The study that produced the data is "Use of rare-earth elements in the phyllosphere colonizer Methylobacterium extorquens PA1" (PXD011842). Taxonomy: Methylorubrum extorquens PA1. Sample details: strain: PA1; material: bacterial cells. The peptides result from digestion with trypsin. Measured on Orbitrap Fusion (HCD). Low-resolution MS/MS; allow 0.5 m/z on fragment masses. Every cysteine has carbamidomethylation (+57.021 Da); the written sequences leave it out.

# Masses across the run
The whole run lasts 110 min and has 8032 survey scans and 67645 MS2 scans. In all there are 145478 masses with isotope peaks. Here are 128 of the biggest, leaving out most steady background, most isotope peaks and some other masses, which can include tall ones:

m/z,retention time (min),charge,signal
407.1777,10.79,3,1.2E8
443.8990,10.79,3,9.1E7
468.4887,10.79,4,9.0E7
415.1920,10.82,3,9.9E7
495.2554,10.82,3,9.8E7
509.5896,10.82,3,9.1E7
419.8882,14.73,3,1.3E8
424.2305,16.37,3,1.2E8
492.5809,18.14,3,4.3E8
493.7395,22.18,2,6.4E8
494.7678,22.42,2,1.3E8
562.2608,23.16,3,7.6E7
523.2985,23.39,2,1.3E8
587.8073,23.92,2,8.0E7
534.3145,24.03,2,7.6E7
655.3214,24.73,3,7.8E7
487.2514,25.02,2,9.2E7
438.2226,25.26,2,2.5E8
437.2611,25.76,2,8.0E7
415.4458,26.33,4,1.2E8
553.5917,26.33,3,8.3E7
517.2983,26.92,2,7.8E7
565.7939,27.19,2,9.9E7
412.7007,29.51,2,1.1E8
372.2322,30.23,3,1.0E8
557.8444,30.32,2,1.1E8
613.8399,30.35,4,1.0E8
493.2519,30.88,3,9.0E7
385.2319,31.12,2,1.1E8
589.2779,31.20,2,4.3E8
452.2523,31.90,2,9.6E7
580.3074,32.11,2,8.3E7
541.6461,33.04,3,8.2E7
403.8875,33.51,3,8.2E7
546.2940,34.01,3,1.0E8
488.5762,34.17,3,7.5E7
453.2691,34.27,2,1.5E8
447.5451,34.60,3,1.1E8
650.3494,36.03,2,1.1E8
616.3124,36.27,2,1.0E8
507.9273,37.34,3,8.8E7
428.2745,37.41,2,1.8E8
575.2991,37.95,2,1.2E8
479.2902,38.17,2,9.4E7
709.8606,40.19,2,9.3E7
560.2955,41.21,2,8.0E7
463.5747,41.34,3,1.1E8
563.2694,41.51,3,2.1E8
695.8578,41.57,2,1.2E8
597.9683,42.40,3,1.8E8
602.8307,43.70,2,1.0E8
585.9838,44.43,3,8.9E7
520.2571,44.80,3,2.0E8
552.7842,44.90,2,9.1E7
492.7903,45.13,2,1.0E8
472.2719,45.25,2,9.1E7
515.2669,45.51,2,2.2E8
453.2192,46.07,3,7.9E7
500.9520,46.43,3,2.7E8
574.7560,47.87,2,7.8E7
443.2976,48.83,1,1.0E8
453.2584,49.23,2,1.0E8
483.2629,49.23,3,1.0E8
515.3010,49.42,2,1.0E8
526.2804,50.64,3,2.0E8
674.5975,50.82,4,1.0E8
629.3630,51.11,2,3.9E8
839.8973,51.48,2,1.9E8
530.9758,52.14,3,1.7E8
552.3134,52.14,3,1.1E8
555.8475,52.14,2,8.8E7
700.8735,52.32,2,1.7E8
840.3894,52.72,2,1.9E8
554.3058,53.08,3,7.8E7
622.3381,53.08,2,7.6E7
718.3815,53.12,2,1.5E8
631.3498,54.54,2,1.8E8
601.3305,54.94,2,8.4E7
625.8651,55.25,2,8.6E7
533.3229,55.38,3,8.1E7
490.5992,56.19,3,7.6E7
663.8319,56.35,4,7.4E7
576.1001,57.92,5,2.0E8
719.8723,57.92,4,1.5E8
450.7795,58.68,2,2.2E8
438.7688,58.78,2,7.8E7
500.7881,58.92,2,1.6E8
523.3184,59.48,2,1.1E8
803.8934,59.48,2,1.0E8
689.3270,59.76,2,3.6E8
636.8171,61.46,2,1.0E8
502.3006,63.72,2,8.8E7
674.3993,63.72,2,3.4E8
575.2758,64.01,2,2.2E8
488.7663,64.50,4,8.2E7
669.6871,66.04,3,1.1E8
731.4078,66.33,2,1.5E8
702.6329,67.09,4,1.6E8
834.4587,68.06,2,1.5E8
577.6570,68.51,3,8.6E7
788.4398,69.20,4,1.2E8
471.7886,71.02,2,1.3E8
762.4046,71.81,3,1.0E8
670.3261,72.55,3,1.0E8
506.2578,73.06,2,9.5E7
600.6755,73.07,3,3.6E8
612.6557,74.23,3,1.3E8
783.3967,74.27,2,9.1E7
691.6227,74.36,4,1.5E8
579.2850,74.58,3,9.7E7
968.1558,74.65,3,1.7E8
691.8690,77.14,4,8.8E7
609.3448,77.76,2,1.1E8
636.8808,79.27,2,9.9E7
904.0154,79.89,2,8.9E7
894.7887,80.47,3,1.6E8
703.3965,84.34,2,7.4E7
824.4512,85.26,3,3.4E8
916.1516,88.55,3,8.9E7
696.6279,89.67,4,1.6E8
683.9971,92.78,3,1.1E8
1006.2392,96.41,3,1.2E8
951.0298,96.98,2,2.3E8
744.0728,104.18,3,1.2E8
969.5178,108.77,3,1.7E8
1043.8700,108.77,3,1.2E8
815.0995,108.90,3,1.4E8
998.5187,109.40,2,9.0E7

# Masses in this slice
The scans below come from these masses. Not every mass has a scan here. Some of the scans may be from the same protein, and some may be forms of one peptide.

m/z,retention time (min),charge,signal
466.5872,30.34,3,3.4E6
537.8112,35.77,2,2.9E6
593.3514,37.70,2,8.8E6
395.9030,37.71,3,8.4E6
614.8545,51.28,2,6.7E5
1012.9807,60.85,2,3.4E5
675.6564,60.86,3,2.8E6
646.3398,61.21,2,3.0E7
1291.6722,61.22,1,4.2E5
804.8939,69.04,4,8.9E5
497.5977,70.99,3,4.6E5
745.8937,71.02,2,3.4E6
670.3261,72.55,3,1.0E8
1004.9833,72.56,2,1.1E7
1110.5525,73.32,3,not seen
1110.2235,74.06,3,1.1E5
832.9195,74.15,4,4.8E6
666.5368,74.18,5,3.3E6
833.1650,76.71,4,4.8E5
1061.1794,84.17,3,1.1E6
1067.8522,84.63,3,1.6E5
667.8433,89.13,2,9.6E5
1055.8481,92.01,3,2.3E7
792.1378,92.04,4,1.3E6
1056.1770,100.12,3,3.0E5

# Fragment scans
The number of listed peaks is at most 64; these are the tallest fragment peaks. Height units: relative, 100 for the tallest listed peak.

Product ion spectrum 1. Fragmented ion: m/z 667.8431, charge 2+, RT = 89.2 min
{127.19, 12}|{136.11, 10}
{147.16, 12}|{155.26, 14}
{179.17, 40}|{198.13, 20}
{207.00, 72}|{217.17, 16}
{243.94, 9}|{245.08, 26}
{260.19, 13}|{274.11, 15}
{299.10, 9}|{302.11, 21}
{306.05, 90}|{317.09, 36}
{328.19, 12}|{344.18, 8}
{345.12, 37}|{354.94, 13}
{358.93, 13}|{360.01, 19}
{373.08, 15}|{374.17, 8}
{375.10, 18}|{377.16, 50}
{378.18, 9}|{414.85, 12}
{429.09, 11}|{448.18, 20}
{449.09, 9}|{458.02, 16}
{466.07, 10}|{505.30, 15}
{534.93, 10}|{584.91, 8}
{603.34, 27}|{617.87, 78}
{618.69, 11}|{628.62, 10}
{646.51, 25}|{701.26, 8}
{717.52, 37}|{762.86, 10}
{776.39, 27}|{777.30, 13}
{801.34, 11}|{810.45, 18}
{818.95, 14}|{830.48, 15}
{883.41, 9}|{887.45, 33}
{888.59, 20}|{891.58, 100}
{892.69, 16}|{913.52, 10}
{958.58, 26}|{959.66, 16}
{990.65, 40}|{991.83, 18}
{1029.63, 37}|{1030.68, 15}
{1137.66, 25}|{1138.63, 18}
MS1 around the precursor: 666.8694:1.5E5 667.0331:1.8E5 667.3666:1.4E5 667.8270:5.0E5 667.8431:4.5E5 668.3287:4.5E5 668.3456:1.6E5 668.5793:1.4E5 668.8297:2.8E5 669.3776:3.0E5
Labelled peaks: y1 at 147.16, y2 at 260.19, y3 at 375.10, y5 at 603.34, y6 at 717.52, y7 at 830.48, y8 at 887.45, y9 at 958.58, y10 at 1029.63, b1 at 207.00, b2 at 306.05, b3 at 377.16, b4 at 448.18, b5 at 505.30, a1 at 179.17, Imm-Y at 136.11, b3+i at 378.18, b4+i at 449.09, y8+i at 888.59, y9+i at 959.66, y10+i at 1030.68
Interpretation: (+43.01)-YVAAGINPMDLK (0.90)
Protein: Chaperonin GroEL (groEL, A0A1S1NYT7, Methylorubrum extorquens)

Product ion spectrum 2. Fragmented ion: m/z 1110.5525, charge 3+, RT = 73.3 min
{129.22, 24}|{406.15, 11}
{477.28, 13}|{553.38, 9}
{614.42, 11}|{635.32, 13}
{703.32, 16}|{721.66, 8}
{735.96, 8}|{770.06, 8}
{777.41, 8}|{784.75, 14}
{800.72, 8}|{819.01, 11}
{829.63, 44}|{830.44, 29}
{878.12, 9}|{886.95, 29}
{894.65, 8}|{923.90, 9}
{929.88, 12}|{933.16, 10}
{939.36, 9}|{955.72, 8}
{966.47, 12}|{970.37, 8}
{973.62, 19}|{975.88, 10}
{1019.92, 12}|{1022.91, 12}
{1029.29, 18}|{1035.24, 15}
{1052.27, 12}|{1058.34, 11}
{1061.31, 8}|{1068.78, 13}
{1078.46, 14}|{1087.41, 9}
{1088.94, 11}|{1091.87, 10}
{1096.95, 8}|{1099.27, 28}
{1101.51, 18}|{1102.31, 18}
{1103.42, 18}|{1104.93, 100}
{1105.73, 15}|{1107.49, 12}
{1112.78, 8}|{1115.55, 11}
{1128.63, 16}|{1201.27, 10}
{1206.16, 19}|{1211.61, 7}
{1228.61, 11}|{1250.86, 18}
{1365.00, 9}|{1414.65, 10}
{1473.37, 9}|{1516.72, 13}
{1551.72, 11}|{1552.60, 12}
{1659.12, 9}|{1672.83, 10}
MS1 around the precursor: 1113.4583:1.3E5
Labelled peaks: y3 at 406.15, y4 at 477.28, y5 at 614.42, y9 at 1058.34, y10 at 1115.55, y11 at 1228.61, y14^2 at 800.72, y15^2 at 829.63, y16^2 at 886.95, y19^2 at 1022.91, y21^2 at 1101.51, y24^2 at 1250.86, y26^2 at 1365.00, y29^2 at 1516.72, y30^2 at 1551.72, y30^3 at 1035.24, b11 at 1128.63, b17 at 1672.83, b24^2 at 1201.27, y11-NH3 at 1211.61, y16-H2O^2 at 878.12, y23-H2O^2 at 1206.16, b22-H2O^2 at 1099.27, a7 at 703.32, prec-H2O^3 at 1104.93
Interpretation: KVASSEEVAQVGTISAN(+0.98)GDKEIGEMIAHAMQK (0.95)
Protein: Chaperonin GroEL (groEL, A0A1S1NYT7, Methylorubrum extorquens)

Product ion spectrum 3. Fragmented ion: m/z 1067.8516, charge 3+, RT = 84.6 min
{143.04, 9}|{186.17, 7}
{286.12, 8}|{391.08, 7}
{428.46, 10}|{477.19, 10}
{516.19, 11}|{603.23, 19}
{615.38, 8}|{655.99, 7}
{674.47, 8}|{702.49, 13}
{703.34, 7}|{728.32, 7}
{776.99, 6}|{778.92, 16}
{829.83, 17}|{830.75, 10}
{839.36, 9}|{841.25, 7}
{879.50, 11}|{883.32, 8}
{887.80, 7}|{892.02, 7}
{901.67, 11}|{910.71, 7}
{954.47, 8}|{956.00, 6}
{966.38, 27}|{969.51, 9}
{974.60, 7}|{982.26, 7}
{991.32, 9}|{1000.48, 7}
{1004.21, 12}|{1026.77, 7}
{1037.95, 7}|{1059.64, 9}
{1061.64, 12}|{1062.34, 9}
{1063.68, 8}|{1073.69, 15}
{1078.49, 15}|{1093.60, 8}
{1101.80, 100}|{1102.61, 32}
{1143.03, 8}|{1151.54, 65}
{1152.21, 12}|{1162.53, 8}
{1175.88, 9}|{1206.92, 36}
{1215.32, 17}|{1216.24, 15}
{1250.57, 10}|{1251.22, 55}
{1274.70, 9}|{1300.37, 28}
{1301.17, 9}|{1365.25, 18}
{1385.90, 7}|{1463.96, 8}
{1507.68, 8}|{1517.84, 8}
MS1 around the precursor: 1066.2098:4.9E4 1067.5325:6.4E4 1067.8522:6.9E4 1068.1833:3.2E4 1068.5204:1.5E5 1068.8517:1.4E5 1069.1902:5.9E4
Labelled peaks: y4 at 477.19, y15^2 at 829.83, y18^2 at 966.38, y21^2 at 1101.80, y22^2 at 1151.54, y23^2 at 1215.32, y25^2 at 1300.37, b6 at 603.23, b7 at 702.49, b9 at 901.67, b10 at 1000.48, b9-H2O at 883.32, b22-H2O^2 at 1063.68, a2 at 143.04, a7 at 674.47, y28-H2O^2 or b29^2 at 1463.96, b7+i at 703.34
Interpretation: VASSEEVAQVGTISAN(+0.98)GDKEIGEMIAHAMQK (0.20) / VASSEEVAQVGTISANGDKEIGEMIAHAMQ(+0.98)K (0.15)
The fragments leave the site open.
Protein: Chaperonin GroEL (groEL, A0A1S1NYT7, Methylorubrum extorquens), if the peptide is right

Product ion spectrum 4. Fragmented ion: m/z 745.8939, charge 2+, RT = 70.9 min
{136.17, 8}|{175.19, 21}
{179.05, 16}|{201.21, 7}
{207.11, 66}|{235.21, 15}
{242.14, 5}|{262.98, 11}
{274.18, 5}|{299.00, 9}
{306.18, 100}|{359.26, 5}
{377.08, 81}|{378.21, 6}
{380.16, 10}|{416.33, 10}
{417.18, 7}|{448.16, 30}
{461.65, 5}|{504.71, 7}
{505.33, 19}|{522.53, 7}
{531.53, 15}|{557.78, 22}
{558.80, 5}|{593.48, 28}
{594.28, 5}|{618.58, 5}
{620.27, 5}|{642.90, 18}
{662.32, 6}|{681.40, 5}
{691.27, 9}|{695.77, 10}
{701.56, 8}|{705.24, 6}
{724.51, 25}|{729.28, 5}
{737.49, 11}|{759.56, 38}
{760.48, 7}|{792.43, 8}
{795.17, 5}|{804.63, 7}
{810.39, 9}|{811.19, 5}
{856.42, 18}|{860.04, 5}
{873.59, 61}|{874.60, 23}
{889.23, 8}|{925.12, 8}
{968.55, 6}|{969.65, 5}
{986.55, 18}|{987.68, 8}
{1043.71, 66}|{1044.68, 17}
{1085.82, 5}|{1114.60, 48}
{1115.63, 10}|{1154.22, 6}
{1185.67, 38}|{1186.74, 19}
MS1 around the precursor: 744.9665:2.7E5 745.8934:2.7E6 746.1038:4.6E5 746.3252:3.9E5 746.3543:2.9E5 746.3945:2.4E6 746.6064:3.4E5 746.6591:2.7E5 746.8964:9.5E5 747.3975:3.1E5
Against scan 1, this peptide measures about 156.10 Da heavier. Shared peaks include scan 1's b1, b2, b3, b4 and b5. Shifted by that mass: scan 1's y2 to 416.33 (y3 here), y3 to 531.53 (y4 here), y5 to 759.56 (y6 here), y6 to 873.59 (y7 here), y7 to 986.55 (y8 here).
Labelled peaks: y1 at 175.19, y3 at 416.33, y4 at 531.53, y5 at 662.32, y6 at 759.56, y6^2 at 380.16, y7 at 873.59, y8 at 986.55, y9 at 1043.71, y9^2 at 522.53, y10 at 1114.60, y10^2 at 557.78, y11 at 1185.67, y11^2 at 593.48, y12^2 at 642.90, b1 at 207.11, b2 at 306.18, b3 at 377.08, b4 at 448.16, b5 at 505.33, b6 at 618.58, y7-NH3 at 856.42, y8-H2O at 968.55, b3-H2O at 359.26, a1 at 179.05, Imm-Y at 136.17, b3+i at 378.21, y6+i at 760.48, y7+i at 874.60, y8+i at 987.68, y9+i at 1044.68, y10+i at 1115.63, y11+i at 1186.74
Interpretation: (+43.01)-YVAAGINPMDLKR (0.90)
Protein: Chaperonin GroEL (groEL, A0A1S1NYT7, Methylorubrum extorquens)

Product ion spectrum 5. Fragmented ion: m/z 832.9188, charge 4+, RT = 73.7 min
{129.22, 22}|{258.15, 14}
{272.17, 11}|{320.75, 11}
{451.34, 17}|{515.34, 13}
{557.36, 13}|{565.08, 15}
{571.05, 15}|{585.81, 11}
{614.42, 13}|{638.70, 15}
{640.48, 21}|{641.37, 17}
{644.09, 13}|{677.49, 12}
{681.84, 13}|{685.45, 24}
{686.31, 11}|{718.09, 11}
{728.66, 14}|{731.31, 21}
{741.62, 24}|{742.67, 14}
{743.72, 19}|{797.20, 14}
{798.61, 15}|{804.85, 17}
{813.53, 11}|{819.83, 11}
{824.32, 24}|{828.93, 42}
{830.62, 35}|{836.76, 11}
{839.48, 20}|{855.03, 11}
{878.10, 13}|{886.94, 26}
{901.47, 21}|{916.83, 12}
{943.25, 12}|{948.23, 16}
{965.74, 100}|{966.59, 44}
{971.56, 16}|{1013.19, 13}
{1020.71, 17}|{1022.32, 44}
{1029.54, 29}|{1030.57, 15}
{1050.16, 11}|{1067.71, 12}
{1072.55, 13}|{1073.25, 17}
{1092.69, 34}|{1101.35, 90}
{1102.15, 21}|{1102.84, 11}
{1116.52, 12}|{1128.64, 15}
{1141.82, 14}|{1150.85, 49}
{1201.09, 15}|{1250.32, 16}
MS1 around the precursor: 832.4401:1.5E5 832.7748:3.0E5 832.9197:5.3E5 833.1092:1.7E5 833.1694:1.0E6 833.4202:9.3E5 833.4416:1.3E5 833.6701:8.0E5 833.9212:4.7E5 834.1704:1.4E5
Against scan 2, this peptide measures about 0.99 Da lighter. The peaks in common include that scan's b11, b24^2, y5 and y21^2.
Labelled peaks: y5 at 614.42, y6 at 685.45, y7 at 798.61, y18^2 at 965.74, y19^2 at 1022.32, y19^3 at 681.84, y20^2 at 1072.55, y21^2 at 1101.35, y22^2 at 1150.85, y24^2 at 1250.32, y31^3 at 1067.71, b7 at 731.31, b8 at 830.62, b9 at 901.47, b9^2 at 451.34, b10 at 1029.54, b10^2 at 515.34, b11 at 1128.64, b11^2 at 565.08, b17^2 at 836.76, b24^2 at 1201.09, y2-NH3 at 258.15, b13^2 or y18^3 at 644.09, y6+i at 686.31, b10+i at 1030.57
Interpretation: KVASSEEVAQVGTISANGDKEIGEMIAHAMQK (0.90)
Protein: Chaperonin GroEL (groEL, A0A1S1NYT7, Methylorubrum extorquens)

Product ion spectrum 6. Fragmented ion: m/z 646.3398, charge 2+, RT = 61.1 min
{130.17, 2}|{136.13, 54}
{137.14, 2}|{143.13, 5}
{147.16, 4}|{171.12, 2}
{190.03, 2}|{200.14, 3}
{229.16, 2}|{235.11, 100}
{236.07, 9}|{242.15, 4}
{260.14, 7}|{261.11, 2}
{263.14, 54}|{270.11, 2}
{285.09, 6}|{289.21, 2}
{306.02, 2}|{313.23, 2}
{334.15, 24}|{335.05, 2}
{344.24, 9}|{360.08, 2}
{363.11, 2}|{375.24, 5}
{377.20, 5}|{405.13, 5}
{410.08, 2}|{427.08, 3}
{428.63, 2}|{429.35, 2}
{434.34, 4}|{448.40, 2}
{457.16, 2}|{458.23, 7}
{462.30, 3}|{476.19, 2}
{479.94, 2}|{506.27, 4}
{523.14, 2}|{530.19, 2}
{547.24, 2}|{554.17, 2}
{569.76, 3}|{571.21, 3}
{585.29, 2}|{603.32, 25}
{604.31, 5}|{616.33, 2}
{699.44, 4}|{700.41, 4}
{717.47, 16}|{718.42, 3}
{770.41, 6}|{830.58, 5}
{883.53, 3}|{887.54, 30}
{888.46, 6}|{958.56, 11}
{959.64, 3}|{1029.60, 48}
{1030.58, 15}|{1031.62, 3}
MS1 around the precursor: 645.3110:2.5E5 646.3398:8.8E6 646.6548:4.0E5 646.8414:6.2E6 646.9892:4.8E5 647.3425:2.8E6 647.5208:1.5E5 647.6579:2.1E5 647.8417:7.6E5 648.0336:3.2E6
Against scan 1, the neutral mass is about 43.01 Da lighter. Shared peaks include that scan's y2, y3, y5, y6, y7, y8, y9 and y10. Shifted by that mass: that scan's b2 to 263.14, b3 to 334.15, b4 to 405.13, b5 to 462.30.
Labelled peaks: y1 at 147.16, y2 at 260.14, y3 at 375.24, y4 at 506.27, y5 at 603.32, y6 at 717.47, y7 at 830.58, y8 at 887.54, y9 at 958.56, y9^2 at 479.94, y10 at 1029.60, b2 at 263.14, b3 at 334.15, b4 at 405.13, b5 at 462.30, y2-H2O at 242.15, y5-H2O at 585.29, y6-H2O at 699.44, y6-NH3 at 700.41, a2 at 235.11, a4 at 377.20, a5 at 434.34, y5+i at 604.31, y6+i at 718.42, y8+i at 888.46, y9+i at 959.64, y10+i at 1030.58
Interpretation: YVAAGINPMDLK (0.99)
Protein: Chaperonin GroEL (groEL, A0A1S1NYT7, Methylorubrum extorquens)

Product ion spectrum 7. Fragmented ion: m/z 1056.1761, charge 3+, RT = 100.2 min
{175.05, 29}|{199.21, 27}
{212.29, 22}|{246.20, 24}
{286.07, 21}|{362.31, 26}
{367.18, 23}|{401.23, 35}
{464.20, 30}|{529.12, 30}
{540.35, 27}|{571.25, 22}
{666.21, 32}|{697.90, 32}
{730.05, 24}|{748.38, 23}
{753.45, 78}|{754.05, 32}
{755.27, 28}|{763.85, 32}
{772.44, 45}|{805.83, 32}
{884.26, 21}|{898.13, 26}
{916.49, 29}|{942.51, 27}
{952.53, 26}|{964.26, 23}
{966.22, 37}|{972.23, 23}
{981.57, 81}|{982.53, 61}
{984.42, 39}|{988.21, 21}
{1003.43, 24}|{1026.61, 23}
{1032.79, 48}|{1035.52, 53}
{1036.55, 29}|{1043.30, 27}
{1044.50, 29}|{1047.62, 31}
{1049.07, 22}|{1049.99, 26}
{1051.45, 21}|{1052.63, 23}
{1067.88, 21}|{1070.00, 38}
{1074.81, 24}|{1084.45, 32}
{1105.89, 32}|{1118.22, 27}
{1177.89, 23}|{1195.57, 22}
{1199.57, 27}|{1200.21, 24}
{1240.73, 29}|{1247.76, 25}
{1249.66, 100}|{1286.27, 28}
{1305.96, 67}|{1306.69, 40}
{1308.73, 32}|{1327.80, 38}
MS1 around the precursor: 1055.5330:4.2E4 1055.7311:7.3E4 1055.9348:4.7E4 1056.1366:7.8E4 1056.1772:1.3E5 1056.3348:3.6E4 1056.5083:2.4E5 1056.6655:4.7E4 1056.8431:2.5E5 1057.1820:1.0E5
Labelled peaks: y6 at 753.45, y8 at 981.57, y10 at 1195.57, y11 at 1308.73, y17^2 at 984.42, y19^2 at 1084.45, y23^2 at 1305.96, y26^3 at 966.22, b4 at 401.23, b13 at 1327.80, b20^2 at 1044.50, b6-NH3 at 540.35, y8+i at 982.53
Interpretation: VGN(+0.98)EGVITVEEAKTAETELDVVEGMQFDR (0.75)
Protein: Chaperonin GroEL (groEL, A0A1S1NYT7, Methylorubrum extorquens), if the peptide is right

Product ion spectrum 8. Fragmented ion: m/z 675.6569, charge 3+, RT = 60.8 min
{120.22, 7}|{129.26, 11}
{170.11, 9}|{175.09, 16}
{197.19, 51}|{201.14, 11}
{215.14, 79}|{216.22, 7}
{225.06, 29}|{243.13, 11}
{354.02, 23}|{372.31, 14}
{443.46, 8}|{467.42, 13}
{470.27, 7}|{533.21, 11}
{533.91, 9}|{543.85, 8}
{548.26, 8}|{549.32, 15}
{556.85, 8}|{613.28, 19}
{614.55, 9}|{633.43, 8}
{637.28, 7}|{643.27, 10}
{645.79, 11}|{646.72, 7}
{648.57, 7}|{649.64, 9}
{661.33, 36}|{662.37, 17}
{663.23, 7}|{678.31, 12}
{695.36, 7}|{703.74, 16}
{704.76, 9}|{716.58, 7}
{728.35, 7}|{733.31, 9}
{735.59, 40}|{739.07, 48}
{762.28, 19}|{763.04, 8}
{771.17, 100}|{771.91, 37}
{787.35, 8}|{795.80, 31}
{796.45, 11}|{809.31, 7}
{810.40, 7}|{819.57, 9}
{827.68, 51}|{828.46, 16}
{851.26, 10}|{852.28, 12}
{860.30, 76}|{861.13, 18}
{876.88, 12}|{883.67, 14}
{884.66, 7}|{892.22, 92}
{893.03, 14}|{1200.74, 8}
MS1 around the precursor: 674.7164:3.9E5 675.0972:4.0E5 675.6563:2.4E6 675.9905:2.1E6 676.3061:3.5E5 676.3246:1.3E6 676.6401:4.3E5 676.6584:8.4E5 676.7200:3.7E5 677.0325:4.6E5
Labelled peaks: y1 at 175.09, y4 at 533.21, y6 at 661.33, y11^2 at 678.31, y12^2 at 735.59, y13^2 at 771.17, y14^2 at 827.68, y15^2 at 892.22, b2 at 243.13, b3 at 372.31, b15^2 at 876.88, b2-H2O at 225.06, b4-H2O at 467.42, b7-H2O at 809.31, a2 at 215.14, y6-H2O or a6 at 643.27, Imm-F at 120.22, y6+i at 662.37
Interpretation: EIELADRFENM(+15.99)GAQMVR (0.90) / EIELADRFENMGAQM(+15.99)VR (0.10)
The fragments leave the site open.
Protein: Chaperonin GroEL (groEL, A0A1S1NYT7, Methylorubrum extorquens)

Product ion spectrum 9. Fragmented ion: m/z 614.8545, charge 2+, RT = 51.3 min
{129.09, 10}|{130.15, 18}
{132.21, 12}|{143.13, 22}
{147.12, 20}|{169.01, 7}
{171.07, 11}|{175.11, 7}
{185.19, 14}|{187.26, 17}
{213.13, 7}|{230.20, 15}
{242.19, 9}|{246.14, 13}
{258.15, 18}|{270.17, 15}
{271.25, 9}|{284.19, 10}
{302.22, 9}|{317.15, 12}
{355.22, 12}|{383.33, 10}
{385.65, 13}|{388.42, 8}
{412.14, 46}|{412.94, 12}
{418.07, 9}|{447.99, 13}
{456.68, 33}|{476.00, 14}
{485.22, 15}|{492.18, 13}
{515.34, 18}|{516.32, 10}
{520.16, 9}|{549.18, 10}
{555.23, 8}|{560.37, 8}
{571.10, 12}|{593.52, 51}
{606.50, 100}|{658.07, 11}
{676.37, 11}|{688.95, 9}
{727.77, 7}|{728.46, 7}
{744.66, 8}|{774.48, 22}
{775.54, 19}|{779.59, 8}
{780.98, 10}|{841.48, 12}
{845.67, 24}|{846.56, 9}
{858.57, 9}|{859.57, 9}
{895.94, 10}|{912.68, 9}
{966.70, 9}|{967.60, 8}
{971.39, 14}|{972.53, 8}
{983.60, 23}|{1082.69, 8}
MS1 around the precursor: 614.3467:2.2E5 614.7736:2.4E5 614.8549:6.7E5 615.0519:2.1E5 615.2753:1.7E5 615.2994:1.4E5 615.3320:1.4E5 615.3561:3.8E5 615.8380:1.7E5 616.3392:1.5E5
Labelled peaks: y1 at 147.12, y2 at 246.14, y3 at 317.15, y4 at 388.42, y6 at 560.37, y8 at 744.66, y11^2 at 515.34, b4 at 485.22, b8 at 841.48, b9 at 912.68, b9^2 at 456.68, b10 at 983.60, b11 at 1082.69, y1-H2O at 129.09, y1-NH3 at 130.15
Interpretation: (+43.01)-RGIDLATAAAVK (0.75)
Protein: Chaperonin GroEL (groEL, A0A1S1NYT7, Methylorubrum extorquens), if the peptide is right

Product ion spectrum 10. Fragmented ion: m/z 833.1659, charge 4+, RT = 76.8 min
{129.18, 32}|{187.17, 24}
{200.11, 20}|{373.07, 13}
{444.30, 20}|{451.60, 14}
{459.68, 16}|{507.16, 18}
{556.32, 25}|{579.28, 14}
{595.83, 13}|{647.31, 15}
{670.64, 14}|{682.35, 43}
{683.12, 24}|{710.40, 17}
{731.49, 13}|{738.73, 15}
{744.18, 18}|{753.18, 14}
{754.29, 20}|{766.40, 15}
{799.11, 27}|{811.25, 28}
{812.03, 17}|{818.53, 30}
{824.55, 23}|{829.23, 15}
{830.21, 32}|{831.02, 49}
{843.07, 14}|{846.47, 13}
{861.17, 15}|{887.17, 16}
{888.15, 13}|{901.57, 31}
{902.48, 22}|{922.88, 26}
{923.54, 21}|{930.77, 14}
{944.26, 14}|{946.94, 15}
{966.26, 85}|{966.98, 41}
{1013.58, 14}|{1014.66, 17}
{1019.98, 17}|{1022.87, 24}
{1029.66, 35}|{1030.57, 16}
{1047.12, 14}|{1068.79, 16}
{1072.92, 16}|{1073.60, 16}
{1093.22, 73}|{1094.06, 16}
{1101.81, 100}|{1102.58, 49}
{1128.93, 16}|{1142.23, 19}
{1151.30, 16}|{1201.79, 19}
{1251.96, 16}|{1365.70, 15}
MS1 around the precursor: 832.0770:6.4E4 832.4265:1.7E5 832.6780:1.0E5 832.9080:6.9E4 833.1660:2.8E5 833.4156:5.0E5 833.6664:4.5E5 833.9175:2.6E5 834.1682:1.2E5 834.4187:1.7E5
Same neutral mass as scan 2, in a different charge state, but 4 min later. Shared peaks include scan 2's y16^2, y19^2 and y21^2.
Labelled peaks: y16^2 at 887.17, y18^2 at 966.26, y19^2 at 1022.87, y19^3 at 682.35, y21^2 at 1101.81, y22^2 at 1151.30, b7 at 731.49, b9 at 901.57, b9^2 at 451.60, b10 at 1029.66, b15^2 at 744.18, y1-H2O at 129.18, a2 at 200.11, y17^2 or b19^2 at 922.88, b9+i at 902.48, b10+i at 1030.57
Interpretation: KVASSEEVAQVGTISAN(+0.98)GDKEIGEMIAHAMQK (0.65) / KVASSEEVAQVGTISANGDKEIGEMIAHAMQ(+0.98)K (0.20)
The fragments leave the site open.
Protein: Chaperonin GroEL (groEL, A0A1S1NYT7, Methylorubrum extorquens)

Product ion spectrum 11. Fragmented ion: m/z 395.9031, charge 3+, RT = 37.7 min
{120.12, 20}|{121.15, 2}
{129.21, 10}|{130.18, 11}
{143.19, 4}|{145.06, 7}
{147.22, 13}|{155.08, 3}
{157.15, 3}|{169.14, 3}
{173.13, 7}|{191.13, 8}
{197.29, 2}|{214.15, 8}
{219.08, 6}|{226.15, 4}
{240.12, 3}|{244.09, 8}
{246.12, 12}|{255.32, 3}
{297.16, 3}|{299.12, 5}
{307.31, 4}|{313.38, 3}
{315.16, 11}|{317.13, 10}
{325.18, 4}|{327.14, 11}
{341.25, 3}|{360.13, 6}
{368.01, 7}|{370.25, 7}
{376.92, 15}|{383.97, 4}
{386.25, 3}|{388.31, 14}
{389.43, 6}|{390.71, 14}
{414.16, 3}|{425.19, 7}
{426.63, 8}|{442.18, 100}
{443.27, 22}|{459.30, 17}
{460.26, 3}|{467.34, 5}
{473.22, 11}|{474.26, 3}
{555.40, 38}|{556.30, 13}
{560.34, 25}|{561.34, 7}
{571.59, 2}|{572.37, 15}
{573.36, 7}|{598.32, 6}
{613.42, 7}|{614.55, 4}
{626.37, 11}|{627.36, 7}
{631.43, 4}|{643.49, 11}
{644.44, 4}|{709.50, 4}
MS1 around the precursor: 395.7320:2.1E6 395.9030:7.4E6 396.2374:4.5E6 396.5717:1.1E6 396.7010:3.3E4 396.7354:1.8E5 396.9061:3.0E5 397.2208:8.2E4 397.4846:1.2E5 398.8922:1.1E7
Labelled peaks: y1 at 147.22, y2 at 246.12, y3 at 317.13, y4 at 388.31, y5 at 459.30, y6 at 560.34, y7 at 631.43, b2 at 214.15, b3 at 327.14, b4 at 442.18, b5 at 555.40, b6 at 626.37, y1-NH3 at 130.18, b8-H2O^2 at 390.71, a1 or y1-H2O at 129.21, b4+i at 443.27, y5+i at 460.26, b5+i at 556.30, y6+i at 561.34
Interpretation: RGIDLATAAAVK (0.99)
Protein: Chaperonin GroEL (groEL, A0A1S1NYT7, Methylorubrum extorquens)

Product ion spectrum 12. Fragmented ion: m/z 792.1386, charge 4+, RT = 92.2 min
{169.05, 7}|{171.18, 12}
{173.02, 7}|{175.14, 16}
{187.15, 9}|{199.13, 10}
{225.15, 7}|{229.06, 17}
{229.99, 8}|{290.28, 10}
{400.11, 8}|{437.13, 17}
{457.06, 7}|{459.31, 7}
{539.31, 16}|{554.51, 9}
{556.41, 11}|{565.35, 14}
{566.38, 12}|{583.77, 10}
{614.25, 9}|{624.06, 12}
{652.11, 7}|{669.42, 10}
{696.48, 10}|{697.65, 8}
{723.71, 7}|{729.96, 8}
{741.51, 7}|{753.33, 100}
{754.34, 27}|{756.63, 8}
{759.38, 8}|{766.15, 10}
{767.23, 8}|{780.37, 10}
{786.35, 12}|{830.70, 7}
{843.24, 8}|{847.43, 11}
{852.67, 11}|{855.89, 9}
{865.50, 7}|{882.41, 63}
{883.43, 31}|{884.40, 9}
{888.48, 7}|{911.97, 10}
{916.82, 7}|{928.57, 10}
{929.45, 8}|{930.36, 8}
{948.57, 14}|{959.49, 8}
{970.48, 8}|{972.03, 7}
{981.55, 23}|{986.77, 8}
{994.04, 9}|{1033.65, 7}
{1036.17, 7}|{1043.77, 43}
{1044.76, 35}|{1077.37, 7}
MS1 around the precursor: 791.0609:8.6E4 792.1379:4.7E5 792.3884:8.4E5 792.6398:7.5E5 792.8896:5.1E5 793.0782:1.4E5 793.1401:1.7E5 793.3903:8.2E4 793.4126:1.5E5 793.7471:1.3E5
Labelled peaks: y1 at 175.14, y2 at 290.28, y3 at 437.13, y4 at 565.35, y5 at 696.48, y6 at 753.33, y7 at 882.41, y8 at 981.55, b4 at 400.11, b5 at 457.06, b6 at 556.41, b7 at 669.42, b20^2 at 1043.77, b6-NH3 at 539.31, y6+i at 754.34, y7+i at 883.43
Interpretation: VGNEGVITVEEAKTAETELDVVEGMQFDR (0.99)
Protein: Chaperonin GroEL (groEL, A0A1S1NYT7, Methylorubrum extorquens)

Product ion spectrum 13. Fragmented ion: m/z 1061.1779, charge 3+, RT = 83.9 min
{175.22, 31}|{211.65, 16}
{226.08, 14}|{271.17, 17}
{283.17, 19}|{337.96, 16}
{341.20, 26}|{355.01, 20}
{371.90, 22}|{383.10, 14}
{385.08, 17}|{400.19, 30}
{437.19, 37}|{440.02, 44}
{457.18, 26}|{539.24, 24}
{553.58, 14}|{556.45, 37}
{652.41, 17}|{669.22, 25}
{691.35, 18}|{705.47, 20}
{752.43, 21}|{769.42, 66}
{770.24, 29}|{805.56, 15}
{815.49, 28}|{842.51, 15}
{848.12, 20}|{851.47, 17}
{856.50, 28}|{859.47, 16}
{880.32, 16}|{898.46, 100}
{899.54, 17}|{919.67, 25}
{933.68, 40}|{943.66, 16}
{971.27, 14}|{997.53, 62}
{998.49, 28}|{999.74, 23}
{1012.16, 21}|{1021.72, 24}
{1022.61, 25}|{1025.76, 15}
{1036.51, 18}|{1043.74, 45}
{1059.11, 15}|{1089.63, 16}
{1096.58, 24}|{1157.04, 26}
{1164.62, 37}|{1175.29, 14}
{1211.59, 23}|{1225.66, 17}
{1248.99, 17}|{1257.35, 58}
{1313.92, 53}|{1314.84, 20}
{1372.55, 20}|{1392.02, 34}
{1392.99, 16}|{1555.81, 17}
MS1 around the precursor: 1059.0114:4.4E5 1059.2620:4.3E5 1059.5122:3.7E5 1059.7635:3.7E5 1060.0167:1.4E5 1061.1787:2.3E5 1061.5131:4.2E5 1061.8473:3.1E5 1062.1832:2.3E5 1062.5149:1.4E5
Compared with scan 12, this peptide measures about 15.99 Da heavier. Shared peaks include that scan's b4, b5, b6, b7, b20^2, y1 and y3. Moved by the same mass: scan 12's y6 to 769.42, y7 to 898.46, y8 to 997.53.
Labelled peaks: y1 at 175.22, y3 at 437.19, y4^2 at 283.17, y6 at 769.42, y7 at 898.46, y8 at 997.53, y9 at 1096.58, y10 at 1211.59, y14^2 at 842.51, y20^2 at 1157.04, y22^2 at 1257.35, y23^2 at 1313.92, y25^2 at 1392.02, y26^3 at 971.27, b3 at 271.17, b4 at 400.19, b5 at 457.18, b6 at 556.45, b7 at 669.22, b20^2 at 1043.74, y7-H2O at 880.32, b4-NH3 at 383.10, b6-NH3 at 539.24, b7-NH3 at 652.41, b9-H2O at 851.47, b14-H2O^2 at 705.47, b16-H2O^2 at 805.56, b8-H2O or y6-NH3 at 752.43, y6+i at 770.24, y7+i at 899.54
Interpretation: VGNEGVITVEEAKTAETELDVVEGM(+15.99)QFDR (0.99)
Protein: Chaperonin GroEL (groEL, A0A1S1NYT7, Methylorubrum extorquens)

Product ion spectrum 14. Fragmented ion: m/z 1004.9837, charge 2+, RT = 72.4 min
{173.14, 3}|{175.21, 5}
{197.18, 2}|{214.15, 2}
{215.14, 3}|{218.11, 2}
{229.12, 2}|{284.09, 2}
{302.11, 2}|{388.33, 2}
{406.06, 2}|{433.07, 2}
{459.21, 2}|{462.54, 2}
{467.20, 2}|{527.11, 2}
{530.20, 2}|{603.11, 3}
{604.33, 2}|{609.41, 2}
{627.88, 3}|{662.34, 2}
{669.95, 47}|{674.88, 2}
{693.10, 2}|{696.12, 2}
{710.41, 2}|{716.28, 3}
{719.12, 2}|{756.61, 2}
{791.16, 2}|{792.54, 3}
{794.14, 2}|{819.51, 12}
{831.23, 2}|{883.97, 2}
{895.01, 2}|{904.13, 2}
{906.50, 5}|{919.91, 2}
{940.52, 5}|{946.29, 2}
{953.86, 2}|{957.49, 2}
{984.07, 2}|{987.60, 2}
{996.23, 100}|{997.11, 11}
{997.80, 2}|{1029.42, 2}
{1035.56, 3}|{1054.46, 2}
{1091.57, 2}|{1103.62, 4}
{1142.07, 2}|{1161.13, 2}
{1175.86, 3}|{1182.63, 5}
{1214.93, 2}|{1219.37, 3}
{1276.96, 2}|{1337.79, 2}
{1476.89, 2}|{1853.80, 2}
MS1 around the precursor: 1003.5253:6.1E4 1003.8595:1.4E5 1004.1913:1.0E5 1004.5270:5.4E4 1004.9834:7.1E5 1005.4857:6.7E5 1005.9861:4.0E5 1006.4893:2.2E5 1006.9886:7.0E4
Relative to scan 8, the neutral mass is about 16.00 Da lighter. The peaks in common include scan 8's y1. Moved by the same mass, divided by the ion's charge: that scan's y11^2 to 669.95, y14^2 to 819.51, y15^2 to 883.97.
Labelled peaks: y1 at 175.21, y7 at 792.54, y8 at 906.50, y9 at 1035.56, y10 at 1182.63, y11^2 at 669.95, y14^2 at 819.51, y15^2 at 883.97, y16^2 at 940.52, b9 at 1103.62, b11^2 at 674.88, b13 at 1476.89, a2 at 215.14, prec-H2O^2 at 996.23
Interpretation: EIELADRFENMGAQMVR (0.99)
Protein: Chaperonin GroEL (groEL, A0A1S1NYT7, Methylorubrum extorquens)

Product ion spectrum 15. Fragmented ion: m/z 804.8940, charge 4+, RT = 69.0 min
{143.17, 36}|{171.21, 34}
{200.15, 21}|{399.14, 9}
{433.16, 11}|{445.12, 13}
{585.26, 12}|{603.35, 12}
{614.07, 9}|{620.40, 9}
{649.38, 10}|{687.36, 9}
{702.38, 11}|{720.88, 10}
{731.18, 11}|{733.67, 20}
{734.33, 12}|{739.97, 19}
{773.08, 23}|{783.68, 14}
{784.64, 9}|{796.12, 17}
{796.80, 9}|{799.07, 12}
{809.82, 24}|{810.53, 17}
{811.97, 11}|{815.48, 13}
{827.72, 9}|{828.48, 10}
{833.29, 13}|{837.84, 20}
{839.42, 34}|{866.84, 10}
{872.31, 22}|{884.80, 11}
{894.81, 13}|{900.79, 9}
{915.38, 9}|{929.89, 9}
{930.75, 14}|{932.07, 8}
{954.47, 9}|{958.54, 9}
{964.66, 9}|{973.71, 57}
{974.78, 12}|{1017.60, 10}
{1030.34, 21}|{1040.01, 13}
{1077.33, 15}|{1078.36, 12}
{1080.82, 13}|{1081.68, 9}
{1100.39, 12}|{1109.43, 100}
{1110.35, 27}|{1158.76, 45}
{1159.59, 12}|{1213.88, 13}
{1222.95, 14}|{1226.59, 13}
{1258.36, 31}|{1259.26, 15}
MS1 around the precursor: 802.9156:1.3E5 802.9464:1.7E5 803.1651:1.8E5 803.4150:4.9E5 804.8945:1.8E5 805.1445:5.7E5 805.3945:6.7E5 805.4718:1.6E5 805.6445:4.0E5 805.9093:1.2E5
Labelled peaks: y15^2 at 837.84, y16^2 at 894.81, y17^2 at 929.89, y18^2 at 973.71, y19^2 at 1030.34, y20^2 at 1080.82, y20^3 at 720.88, y21^2 at 1109.43, y21^3 at 739.97, y23^2 at 1222.95, y24^2 at 1258.36, y24^3 at 839.42, y25^3 at 872.31, y26^3 at 915.38, y27^3 at 958.54, b2 at 171.21, b6 at 603.35, b7 at 702.38, y11-H2O at 1226.59, b6-H2O at 585.26, a2 at 143.17, y19^3 or y12^2 at 687.36, y22^2 or b12 at 1158.76
Interpretation: VASSEEVAQVGTISANGDKEIGEM(+15.99)IAHAMQK (0.70) / VASSEEVAQVGTISANGDKEIGEMIAHAM(+15.99)QK (0.25)
The fragments leave the site open.
Protein: Chaperonin GroEL (groEL, A0A1S1NYT7, Methylorubrum extorquens)

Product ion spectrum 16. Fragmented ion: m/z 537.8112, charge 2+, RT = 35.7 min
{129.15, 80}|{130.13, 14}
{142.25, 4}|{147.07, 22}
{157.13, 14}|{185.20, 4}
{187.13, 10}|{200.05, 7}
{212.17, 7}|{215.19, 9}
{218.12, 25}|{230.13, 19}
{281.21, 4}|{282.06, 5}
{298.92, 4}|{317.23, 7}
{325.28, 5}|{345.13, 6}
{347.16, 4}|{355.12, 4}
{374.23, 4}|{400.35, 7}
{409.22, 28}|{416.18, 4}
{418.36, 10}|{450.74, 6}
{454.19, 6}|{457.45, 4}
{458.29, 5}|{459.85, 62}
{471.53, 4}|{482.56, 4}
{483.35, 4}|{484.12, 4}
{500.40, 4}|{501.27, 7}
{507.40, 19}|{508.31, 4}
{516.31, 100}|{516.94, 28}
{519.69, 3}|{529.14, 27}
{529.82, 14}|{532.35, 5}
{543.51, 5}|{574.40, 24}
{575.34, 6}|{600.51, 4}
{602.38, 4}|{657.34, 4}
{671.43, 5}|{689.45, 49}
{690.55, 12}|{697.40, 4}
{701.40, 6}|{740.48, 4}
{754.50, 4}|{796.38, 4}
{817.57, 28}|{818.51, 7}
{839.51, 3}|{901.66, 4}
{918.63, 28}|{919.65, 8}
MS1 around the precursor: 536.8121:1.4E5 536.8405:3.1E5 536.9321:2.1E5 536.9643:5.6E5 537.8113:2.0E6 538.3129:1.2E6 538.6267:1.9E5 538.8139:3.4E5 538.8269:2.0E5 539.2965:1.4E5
Labelled peaks: y1 at 147.07, y2 at 218.12, y3 at 317.23, y4 at 418.36, y6 at 574.40, y7 at 689.45, y8 at 817.57, y8^2 at 409.22, y9 at 918.63, y9^2 at 459.85, b1 at 157.13, b4 at 501.27, b6 at 657.34, y5-NH3 at 500.40, y7-H2O at 671.43, b4-H2O at 483.35, b7-H2O at 740.48, b8-H2O at 839.51, a1 at 129.15, a2 at 230.13, prec-H2O^2 at 529.14, y6+i at 575.34, y7+i at 690.55, y8+i at 818.51, y9+i at 919.65
Interpretation: (+43.01)-ITKDGVTVAK (0.90)
Protein: Chaperonin GroEL (groEL, A0A1S1NYT7, Methylorubrum extorquens)

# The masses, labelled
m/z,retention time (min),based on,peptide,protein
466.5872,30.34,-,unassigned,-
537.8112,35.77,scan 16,(+43.01)-ITKDGVTVAK,groEL
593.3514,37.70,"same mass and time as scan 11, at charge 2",RGIDLATAAAVK,groEL
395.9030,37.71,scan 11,RGIDLATAAAVK,groEL
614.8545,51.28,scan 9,(+43.01)-RGIDLATAAAVK (uncertain),"groEL, if the peptide is right"
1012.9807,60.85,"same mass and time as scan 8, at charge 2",EIELADRFENM(+15.99)GAQMVR (site uncertain),groEL
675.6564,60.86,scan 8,EIELADRFENM(+15.99)GAQMVR (site uncertain),groEL
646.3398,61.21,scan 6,YVAAGINPMDLK,groEL
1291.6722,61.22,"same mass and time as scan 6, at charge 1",YVAAGINPMDLK,groEL
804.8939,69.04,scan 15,VASSEEVAQVGTISANGDKEIGEM(+15.99)IAHAMQK (site uncertain),groEL
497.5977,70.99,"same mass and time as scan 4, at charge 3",(+43.01)-YVAAGINPMDLKR,groEL
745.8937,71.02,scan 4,(+43.01)-YVAAGINPMDLKR,groEL
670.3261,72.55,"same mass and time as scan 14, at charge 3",EIELADRFENMGAQMVR,groEL
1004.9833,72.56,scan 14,EIELADRFENMGAQMVR,groEL
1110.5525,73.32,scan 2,KVASSEEVAQVGTISAN(+0.98)GDKEIGEMIAHAMQK,groEL
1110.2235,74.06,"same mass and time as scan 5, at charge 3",KVASSEEVAQVGTISANGDKEIGEMIAHAMQK,groEL
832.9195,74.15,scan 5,KVASSEEVAQVGTISANGDKEIGEMIAHAMQK,groEL
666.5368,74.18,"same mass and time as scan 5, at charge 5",KVASSEEVAQVGTISANGDKEIGEMIAHAMQK,groEL
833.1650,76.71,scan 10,KVASSEEVAQVGTISAN(+0.98)GDKEIGEMIAHAMQK (site uncertain),groEL
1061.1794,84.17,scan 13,VGNEGVITVEEAKTAETELDVVEGM(+15.99)QFDR,groEL
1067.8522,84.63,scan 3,VASSEEVAQVGTISAN(+0.98)GDKEIGEMIAHAMQK (only a guess),"groEL, if the peptide is right"
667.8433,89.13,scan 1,(+43.01)-YVAAGINPMDLK,groEL
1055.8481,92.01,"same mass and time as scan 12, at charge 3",VGNEGVITVEEAKTAETELDVVEGMQFDR,groEL
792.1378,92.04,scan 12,VGNEGVITVEEAKTAETELDVVEGMQFDR,groEL
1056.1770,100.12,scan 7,VGN(+0.98)EGVITVEEAKTAETELDVVEGMQFDR (uncertain),"groEL, if the peptide is right"

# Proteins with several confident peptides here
- Scans 1, 2, 4, 5, 6, 8, 10, 11, 12, 13, 14, 15 and 16: 8 peptides of Chaperonin GroEL (groEL, A0A1S1NYT7, Methylorubrum extorquens). These scans cover residues 49-75, 106-129 and 137-197 of its 546 residues. Scans 3, 7 and 9 may belong here too.